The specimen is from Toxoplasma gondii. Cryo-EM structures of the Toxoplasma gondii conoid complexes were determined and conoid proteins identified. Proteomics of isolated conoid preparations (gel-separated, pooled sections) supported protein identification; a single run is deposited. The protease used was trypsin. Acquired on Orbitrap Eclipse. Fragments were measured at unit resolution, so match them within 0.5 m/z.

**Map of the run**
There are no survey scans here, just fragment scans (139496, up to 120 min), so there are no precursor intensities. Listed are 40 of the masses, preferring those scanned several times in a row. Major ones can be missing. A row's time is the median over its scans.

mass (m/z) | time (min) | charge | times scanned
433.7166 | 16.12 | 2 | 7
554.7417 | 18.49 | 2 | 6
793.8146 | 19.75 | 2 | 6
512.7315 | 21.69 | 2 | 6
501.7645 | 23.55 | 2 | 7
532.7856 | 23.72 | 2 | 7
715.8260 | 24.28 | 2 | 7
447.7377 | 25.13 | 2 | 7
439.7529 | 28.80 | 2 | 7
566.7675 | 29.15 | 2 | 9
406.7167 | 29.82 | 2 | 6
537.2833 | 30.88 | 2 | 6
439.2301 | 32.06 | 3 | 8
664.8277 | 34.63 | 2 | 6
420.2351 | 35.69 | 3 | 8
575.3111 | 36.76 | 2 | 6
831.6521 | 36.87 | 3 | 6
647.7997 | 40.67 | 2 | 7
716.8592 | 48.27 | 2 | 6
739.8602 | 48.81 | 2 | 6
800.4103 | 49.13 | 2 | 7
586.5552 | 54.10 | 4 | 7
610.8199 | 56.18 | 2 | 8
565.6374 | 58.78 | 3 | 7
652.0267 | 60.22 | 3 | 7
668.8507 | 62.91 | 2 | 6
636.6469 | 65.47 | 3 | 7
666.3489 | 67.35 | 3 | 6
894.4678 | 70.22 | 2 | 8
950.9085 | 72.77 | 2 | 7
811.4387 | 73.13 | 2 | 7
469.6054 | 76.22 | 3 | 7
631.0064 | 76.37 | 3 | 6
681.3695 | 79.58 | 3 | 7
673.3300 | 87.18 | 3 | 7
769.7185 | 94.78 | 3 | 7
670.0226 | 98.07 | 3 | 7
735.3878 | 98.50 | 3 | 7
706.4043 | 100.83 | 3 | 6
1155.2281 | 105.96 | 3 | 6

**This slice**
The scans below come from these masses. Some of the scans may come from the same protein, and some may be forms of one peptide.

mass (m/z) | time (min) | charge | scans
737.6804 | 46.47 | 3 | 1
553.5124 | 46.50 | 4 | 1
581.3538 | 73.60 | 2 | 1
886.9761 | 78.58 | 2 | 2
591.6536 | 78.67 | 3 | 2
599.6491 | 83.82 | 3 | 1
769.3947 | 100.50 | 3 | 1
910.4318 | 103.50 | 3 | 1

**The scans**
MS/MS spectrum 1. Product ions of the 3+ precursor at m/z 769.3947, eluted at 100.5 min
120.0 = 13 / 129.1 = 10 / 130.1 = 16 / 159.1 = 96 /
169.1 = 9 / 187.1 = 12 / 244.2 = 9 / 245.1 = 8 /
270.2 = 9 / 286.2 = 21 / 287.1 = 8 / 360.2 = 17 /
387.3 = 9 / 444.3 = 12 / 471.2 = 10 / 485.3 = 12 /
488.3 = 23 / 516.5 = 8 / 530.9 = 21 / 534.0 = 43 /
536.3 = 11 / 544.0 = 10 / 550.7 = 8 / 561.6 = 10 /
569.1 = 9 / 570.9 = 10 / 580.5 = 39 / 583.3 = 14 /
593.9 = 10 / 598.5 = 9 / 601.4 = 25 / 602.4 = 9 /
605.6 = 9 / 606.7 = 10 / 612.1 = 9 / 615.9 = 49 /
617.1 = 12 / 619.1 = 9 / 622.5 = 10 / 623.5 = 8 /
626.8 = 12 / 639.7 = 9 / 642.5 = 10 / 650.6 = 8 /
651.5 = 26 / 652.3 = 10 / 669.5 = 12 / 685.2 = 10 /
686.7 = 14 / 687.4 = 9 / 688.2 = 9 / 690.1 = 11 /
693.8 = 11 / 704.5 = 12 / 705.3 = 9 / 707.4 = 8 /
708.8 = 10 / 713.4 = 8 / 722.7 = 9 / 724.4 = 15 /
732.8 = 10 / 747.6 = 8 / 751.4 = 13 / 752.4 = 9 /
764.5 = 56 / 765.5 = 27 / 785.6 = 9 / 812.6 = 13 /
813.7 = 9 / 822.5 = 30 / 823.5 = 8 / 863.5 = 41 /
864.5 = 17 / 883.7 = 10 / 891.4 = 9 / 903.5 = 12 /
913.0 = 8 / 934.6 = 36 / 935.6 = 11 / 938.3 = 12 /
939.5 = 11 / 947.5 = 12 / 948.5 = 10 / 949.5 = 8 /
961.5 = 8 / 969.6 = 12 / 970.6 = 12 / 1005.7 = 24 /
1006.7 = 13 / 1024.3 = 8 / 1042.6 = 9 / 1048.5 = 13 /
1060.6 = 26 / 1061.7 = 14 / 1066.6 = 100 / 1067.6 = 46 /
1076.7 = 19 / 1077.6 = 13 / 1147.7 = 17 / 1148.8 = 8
Annotation:
m/z 159.1: a2
m/z 270.2: b3-H2O
m/z 488.3: y4
m/z 580.5: b11 2+
m/z 601.4: y5
m/z 602.4: y5 M+1
m/z 615.9: b12 2+
m/z 651.5: b13 2+
m/z 713.4: b15-H2O 2+
m/z 722.7: b15 2+
m/z 764.5: y6
m/z 765.5: y6 M+1
m/z 863.5: y7
m/z 864.5: y7 M+1
m/z 934.6: y8
m/z 935.6: y8 M+1
m/z 947.5: b9
m/z 1005.7: y9
m/z 1006.7: y9 M+1
m/z 1060.6: b10 or y20 2+
m/z 1066.6: b21 2+
m/z 1076.7: y10
m/z 1077.6: y10 M+1
m/z 1147.7: y11
m/z 1148.8: y11 M+1
Ranking: {"VSTSDAEEQLVAAAAVYIQQGR": "very high"}
Source protein: SNAP protein (Soluble N-ethylmaleimide-sensitive factor Attachment Protein), putative (TGME49_218760, S8EUM1)

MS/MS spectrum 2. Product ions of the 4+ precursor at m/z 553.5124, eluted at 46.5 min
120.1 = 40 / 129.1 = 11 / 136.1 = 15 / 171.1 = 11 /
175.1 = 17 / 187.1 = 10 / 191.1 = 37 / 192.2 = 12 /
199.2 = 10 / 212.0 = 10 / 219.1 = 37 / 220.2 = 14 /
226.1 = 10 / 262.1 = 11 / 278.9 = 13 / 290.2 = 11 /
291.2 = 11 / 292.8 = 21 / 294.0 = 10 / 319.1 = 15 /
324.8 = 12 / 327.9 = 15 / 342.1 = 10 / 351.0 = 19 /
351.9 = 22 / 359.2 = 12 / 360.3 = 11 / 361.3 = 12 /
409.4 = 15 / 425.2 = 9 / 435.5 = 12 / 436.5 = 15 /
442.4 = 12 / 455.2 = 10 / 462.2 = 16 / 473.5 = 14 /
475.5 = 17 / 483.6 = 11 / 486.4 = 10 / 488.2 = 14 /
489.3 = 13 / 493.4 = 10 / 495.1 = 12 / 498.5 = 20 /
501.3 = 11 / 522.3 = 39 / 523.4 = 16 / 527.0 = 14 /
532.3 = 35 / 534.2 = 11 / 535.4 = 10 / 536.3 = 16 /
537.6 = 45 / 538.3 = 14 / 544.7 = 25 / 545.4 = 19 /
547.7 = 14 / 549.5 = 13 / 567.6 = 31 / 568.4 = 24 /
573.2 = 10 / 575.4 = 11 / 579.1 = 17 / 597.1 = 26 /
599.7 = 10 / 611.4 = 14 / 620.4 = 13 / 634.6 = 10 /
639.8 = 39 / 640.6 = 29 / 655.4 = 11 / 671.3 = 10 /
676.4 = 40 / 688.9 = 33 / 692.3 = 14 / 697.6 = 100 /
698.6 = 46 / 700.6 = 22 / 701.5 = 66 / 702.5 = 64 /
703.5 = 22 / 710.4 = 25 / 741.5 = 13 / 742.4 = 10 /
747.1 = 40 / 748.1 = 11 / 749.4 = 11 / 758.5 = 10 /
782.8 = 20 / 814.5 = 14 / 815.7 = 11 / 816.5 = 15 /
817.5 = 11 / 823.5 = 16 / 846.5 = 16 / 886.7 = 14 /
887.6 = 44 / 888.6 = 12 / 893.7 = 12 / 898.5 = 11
Annotation:
m/z 120.1: imm(F)
m/z 136.1: imm(Y)
m/z 175.1: y1
m/z 324.8: b5 2+
m/z 522.3: y15 3+
m/z 532.3: y9 2+ or y4-NH3
m/z 567.6: y10 2+ or y16 3+
m/z 611.4: y11 2+
m/z 639.8: y12 2+
m/z 688.9: y19 3+
m/z 697.6: y13 2+
m/z 747.1: y14 2+
Ranking: {"M[+15.9949]YLSHAVDGSANAAEEAFRR": "very high"}
Source protein: TB2/DP1, HVA22 family protein (TGME49_211710, A0A125YSH5)

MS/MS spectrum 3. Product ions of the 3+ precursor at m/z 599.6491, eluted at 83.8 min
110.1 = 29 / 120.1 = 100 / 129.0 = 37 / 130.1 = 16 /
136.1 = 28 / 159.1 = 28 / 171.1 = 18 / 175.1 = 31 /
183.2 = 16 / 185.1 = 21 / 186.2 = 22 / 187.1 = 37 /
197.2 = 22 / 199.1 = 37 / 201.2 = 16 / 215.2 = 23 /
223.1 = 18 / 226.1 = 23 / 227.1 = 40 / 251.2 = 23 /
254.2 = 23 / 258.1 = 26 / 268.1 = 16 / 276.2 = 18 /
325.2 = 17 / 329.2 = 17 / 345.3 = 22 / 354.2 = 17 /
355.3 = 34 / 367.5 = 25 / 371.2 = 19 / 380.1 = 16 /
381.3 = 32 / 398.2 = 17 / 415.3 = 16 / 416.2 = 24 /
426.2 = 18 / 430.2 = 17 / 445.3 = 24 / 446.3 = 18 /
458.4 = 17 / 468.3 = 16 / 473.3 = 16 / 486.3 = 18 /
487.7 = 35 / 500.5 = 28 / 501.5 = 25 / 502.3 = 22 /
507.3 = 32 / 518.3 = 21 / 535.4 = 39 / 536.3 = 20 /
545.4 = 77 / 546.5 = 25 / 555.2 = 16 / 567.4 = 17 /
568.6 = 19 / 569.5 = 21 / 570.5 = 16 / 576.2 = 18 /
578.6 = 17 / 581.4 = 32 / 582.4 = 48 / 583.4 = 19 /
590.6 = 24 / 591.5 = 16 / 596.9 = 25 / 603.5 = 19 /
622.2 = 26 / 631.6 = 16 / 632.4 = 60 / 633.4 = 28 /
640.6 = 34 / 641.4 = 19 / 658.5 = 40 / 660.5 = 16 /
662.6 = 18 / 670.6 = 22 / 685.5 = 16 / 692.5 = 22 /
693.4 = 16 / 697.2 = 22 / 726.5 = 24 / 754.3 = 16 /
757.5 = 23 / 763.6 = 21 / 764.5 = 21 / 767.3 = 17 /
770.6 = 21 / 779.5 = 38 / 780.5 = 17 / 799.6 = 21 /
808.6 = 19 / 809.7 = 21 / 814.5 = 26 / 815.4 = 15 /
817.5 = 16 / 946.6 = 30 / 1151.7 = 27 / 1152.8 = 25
Annotation:
m/z 120.1: imm(F)
m/z 159.1: a2
m/z 175.1: y1
m/z 187.1: b2
m/z 215.2: y2-NH3
m/z 258.1: b3
m/z 345.3: y3
m/z 371.2: b4
m/z 458.4: y4
m/z 518.3: b5
m/z 545.4: y5
m/z 546.5: y5 M+1
m/z 632.4: y6
m/z 633.4: y6 M+1
m/z 640.6: y12 2+
m/z 670.6: b13 2+
m/z 770.6: y14 2+
m/z 779.5: y7
m/z 780.5: y7 M+1
m/z 814.5: b8
m/z 815.4: b8 M+1
m/z 1151.7: y11
m/z 1152.8: y11 M+1
Ranking: {"ADALM[+15.9949]KPAGFFSSLLGR": "very high"}
Source protein: SNAP protein (Soluble N-ethylmaleimide-sensitive factor Attachment Protein), putative (TGME49_218760, S8EUM1)

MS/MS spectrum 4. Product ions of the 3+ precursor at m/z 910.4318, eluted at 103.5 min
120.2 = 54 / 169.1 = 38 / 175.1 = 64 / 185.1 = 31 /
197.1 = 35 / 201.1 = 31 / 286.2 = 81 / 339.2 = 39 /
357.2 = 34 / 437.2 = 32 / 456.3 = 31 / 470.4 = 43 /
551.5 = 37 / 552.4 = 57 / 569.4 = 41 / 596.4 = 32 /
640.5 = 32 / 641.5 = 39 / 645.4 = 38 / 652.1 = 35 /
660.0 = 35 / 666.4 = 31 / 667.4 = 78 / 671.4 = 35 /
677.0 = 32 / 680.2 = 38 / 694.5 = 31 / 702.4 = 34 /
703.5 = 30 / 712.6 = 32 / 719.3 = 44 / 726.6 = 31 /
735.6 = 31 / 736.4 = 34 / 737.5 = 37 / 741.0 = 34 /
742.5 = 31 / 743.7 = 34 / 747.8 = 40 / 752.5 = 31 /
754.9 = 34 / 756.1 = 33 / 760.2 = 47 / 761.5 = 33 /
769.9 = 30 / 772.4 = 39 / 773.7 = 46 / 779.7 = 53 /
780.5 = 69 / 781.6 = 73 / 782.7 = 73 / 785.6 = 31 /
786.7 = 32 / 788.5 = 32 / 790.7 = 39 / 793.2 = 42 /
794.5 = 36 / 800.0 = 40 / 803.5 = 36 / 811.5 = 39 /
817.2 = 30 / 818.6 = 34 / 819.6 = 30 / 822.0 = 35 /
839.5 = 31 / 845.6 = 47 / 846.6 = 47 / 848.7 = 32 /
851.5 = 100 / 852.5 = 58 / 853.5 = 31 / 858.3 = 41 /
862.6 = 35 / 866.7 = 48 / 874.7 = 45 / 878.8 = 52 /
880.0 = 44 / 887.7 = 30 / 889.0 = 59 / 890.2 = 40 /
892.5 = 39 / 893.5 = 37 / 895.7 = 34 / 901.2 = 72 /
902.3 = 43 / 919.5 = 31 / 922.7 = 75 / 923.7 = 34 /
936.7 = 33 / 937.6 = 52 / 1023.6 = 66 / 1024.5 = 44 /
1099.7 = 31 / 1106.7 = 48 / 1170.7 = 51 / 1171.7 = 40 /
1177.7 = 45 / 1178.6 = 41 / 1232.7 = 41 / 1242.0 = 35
Annotation:
m/z 120.2: imm(F)
m/z 175.1: y1
m/z 286.2: b3
m/z 357.2: b4
m/z 437.2: y3
m/z 470.4: b5
m/z 552.4: y4
m/z 569.4: b6
m/z 640.5: b7
m/z 667.4: y5
m/z 680.2: b14 2+
m/z 780.5: y6
m/z 851.5: y7
m/z 852.5: y7 M+1
m/z 922.7: y8
m/z 923.7: y8 M+1
m/z 1023.6: y9
m/z 1024.5: y9 M+1
m/z 1170.7: y10
m/z 1171.7: y10 M+1
Ranking: {"LATALVAAM[+15.9949]QEGDAEAFTAALDDFDR picked at isotope +1": "very high"}
Source protein: SNAP protein (Soluble N-ethylmaleimide-sensitive factor Attachment Protein), putative (TGME49_218760, S8EUM1)

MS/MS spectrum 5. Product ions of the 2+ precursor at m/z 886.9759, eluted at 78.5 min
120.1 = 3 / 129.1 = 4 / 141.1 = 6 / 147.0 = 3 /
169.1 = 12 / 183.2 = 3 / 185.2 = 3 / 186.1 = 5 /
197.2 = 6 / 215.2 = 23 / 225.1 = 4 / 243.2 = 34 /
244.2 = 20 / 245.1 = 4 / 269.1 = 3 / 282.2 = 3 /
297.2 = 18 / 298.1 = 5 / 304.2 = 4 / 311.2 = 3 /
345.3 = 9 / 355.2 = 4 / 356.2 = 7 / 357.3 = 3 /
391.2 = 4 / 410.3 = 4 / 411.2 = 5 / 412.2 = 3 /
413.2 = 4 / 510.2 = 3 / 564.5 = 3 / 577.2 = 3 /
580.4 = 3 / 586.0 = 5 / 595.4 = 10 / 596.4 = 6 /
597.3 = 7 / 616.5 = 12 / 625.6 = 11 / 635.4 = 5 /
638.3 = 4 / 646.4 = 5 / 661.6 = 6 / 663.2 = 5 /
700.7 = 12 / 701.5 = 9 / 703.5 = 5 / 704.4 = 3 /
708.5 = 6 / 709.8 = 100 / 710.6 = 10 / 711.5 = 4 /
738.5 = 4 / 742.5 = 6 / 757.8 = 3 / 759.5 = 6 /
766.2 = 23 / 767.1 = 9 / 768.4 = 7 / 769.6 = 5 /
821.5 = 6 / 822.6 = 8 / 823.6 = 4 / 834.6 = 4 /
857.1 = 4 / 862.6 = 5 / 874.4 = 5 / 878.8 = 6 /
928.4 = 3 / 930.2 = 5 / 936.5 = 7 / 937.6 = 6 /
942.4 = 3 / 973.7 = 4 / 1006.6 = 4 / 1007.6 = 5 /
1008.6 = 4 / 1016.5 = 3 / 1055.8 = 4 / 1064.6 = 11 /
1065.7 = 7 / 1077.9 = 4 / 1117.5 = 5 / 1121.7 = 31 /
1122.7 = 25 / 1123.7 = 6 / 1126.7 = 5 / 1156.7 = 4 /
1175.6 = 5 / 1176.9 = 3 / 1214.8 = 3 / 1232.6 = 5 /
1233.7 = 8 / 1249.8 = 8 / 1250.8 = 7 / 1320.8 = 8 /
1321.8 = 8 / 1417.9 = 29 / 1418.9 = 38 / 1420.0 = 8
Annotation:
m/z 215.2: a2
m/z 225.1: b2-H2O
m/z 243.2: b2
m/z 345.3: y3
m/z 356.2: b3
m/z 595.4: y5
m/z 616.5: y12-H2O 2+
m/z 625.6: y12 2+
m/z 635.4: b6-NH3
m/z 700.7: y14-H2O 2+
m/z 708.5: y6
m/z 709.8: y14 2+
m/z 766.2: y15 2+
m/z 821.5: y7
m/z 936.5: y8
m/z 1007.6: y9
m/z 1064.6: y10
m/z 1121.7: y11
m/z 1122.7: y11 M+1
m/z 1249.8: y12
m/z 1250.8: y12 M+1
m/z 1320.8: y13
m/z 1321.8: y13 M+1
m/z 1417.9: y14
Ranking: {"EILPAQGGADLLSYTPK": "very high"}
Source protein: Derlin (TGME49_294290, A0A125YKE4)

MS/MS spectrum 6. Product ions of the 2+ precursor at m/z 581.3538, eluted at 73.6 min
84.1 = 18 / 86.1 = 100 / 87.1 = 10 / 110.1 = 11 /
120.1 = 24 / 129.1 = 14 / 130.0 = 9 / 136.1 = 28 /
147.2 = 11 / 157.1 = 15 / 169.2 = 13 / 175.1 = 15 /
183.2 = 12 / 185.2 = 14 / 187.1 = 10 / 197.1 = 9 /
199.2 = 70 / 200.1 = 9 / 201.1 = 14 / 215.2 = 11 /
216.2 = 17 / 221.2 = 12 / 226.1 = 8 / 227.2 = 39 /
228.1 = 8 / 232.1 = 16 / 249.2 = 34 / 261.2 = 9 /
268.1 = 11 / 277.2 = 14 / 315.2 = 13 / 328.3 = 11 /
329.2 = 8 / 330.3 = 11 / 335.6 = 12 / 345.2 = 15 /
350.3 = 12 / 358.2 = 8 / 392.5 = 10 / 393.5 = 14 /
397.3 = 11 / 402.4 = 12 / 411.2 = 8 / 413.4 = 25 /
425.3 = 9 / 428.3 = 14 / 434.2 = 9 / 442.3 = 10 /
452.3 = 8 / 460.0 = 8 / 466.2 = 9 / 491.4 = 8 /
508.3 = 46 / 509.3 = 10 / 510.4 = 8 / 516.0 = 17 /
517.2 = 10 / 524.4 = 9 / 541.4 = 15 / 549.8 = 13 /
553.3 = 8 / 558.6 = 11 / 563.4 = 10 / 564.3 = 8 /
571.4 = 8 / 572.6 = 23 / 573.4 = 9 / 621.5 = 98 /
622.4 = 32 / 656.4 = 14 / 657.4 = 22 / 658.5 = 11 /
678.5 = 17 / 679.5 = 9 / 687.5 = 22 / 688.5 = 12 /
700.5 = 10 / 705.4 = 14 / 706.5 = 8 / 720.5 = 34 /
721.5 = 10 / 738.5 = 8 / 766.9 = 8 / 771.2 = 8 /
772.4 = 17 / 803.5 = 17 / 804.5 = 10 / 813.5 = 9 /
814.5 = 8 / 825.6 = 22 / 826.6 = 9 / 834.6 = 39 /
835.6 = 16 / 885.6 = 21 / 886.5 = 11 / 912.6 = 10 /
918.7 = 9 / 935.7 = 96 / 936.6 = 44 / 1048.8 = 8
Annotation:
m/z 136.1: imm(Y)
m/z 175.1: y1
m/z 199.2: a2
m/z 215.2: y2-NH3
m/z 227.2: b2
m/z 232.1: y2
m/z 328.3: b3
m/z 345.2: y3
m/z 425.3: b4-NH3
m/z 442.3: b4
m/z 491.4: y4-NH3
m/z 508.3: y4
m/z 509.3: y4 M+1
m/z 524.4: b5-NH3
m/z 541.4: b5
m/z 572.6: p-H2O 2+
m/z 621.5: y5
m/z 622.4: y5 M+1
m/z 720.5: y6
m/z 721.5: y6 M+1
m/z 834.6: y7
m/z 835.6: y7 M+1
m/z 912.6: b8-H2O
m/z 935.7: y8
m/z 936.6: y8 M+1
m/z 1048.8: y9
Ranking: {"LLTNVLYIGR": "very high"}
Source protein: Derlin (TGME49_294290, A0A125YKE4)

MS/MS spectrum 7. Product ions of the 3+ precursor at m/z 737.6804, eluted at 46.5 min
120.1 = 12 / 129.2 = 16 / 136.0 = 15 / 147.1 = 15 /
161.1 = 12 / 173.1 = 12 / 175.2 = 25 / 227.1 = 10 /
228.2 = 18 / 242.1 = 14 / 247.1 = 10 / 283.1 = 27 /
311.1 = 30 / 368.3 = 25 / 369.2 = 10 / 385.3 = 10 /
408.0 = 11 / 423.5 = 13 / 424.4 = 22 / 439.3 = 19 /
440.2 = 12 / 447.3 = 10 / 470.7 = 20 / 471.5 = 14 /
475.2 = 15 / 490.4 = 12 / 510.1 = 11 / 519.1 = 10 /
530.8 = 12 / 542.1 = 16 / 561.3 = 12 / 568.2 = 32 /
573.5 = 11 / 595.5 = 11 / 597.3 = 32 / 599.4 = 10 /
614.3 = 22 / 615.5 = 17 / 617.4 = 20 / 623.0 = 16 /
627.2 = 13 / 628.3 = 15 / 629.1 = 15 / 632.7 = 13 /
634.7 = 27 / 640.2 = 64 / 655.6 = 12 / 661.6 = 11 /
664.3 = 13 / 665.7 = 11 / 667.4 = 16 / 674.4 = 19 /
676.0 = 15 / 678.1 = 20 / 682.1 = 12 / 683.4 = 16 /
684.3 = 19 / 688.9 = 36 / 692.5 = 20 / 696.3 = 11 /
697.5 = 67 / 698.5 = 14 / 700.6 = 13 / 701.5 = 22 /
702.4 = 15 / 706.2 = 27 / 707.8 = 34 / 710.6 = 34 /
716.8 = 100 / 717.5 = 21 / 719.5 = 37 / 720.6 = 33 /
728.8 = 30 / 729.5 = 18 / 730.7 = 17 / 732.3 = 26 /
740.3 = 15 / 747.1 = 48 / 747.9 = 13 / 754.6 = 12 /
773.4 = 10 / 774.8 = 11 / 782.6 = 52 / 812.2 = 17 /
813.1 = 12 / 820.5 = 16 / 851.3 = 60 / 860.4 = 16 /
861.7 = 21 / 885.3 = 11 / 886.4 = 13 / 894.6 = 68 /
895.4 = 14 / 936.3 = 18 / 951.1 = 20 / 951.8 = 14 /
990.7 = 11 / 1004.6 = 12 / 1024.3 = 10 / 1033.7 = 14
Same neutral mass as scan 2, in a different charge state and at about the same time. The peaks in common include scan 2's y1, y12 2+, y13 2+, y14 2+ and y19 3+.
Annotation:
m/z 136.0: imm(Y)
m/z 175.2: y1
m/z 283.1: a2
m/z 311.1: b2
m/z 424.4: b3
m/z 568.2: y10 2+
m/z 640.2: y12 2+
m/z 667.4: b13 2+
m/z 688.9: y19 3+
m/z 697.5: y13 2+
m/z 719.5: b6
m/z 747.1: y14 2+
m/z 782.6: y15 2+
m/z 851.3: y16 2+
m/z 894.6: y17 2+
m/z 951.1: y18 2+
m/z 990.7: b9
Ranking: {"M[+15.9949]YLSHAVDGSANAAEEAFRR": "very high"}
Source protein: TB2/DP1, HVA22 family protein (TGME49_211710, A0A125YSH5)

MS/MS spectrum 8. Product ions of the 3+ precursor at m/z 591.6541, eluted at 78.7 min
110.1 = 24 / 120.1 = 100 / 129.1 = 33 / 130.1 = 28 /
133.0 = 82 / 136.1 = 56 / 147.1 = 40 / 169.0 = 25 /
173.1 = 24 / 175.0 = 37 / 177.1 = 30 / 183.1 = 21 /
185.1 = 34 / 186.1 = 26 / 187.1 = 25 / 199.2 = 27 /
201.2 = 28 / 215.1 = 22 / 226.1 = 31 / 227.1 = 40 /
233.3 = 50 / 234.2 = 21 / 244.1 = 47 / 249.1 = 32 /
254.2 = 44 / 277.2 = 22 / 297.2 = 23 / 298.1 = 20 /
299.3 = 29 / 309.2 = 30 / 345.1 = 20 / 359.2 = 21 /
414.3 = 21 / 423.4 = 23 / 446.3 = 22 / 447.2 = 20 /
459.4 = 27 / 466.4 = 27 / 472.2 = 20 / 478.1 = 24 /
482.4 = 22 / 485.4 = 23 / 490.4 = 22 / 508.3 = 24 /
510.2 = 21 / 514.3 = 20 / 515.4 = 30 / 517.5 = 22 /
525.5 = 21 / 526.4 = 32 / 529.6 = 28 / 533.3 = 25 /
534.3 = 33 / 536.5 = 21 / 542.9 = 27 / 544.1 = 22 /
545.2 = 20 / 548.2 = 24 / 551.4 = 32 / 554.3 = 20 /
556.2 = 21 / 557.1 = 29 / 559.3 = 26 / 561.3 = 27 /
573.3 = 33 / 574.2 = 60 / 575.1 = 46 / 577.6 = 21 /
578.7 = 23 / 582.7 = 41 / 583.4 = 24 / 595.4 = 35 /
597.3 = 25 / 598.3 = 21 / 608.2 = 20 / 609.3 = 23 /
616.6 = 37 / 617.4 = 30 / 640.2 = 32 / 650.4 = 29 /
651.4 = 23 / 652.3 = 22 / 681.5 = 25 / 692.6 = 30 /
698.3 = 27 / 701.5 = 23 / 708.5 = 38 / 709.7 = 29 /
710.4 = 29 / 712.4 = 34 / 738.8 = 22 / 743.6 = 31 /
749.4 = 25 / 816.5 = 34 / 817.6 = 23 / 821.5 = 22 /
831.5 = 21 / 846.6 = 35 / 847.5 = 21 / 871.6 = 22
The same neutral mass as scan 5, at another charge and at about the same time. The peaks in common include that scan's y3, y5, y6 and y7.
Annotation:
m/z 129.1: y1-H2O
m/z 136.1: imm(Y)
m/z 147.1: y1
m/z 215.1: a2
m/z 226.1: y2-H2O
m/z 244.1: y2
m/z 345.1: y3
m/z 508.3: y4
m/z 561.3: y11 2+
m/z 595.4: y5
m/z 708.5: y6
m/z 821.5: y7
Ranking: {"EILPAQGGADLLSYTPK": "very high"}
Source protein: Derlin (TGME49_294290, A0A125YKE4)

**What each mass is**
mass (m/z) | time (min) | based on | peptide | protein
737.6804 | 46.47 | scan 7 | M[+15.9949]YLSHAVDGSANAAEEAFRR | TB2/DP1, HVA22 family protein (A0A125YSH5)
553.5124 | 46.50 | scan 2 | M[+15.9949]YLSHAVDGSANAAEEAFRR | TB2/DP1, HVA22 family protein (A0A125YSH5)
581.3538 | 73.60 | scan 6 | LLTNVLYIGR | Derlin (A0A125YKE4)
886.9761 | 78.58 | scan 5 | EILPAQGGADLLSYTPK | Derlin (A0A125YKE4)
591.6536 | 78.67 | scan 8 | EILPAQGGADLLSYTPK | Derlin (A0A125YKE4)
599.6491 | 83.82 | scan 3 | ADALM[+15.9949]KPAGFFSSLLGR | SNAP protein (Soluble N-ethylmaleimide-sensitive factor Attachment Protein), putative (S8EUM1)
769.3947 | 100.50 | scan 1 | VSTSDAEEQLVAAAAVYIQQGR | SNAP protein (Soluble N-ethylmaleimide-sensitive factor Attachment Protein), putative (S8EUM1)
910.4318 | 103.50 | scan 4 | LATALVAAM[+15.9949]QEGDAEAFTAALDDFDR picked at isotope +1 | SNAP protein (Soluble N-ethylmaleimide-sensitive factor Attachment Protein), putative (S8EUM1)

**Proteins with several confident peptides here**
- Scans 1, 3 and 4: 3 peptides of SNAP protein (Soluble N-ethylmaleimide-sensitive factor Attachment Protein), putative (TGME49_218760, S8EUM1). These scans cover residues 27-43, 104-125 and 264-289 of its 329 residues.
- Scans 5, 6 and 8: 2 peptides of Derlin (TGME49_294290, A0A125YKE4). These scans cover residues 70-79 and 205-221 of its 293 residues.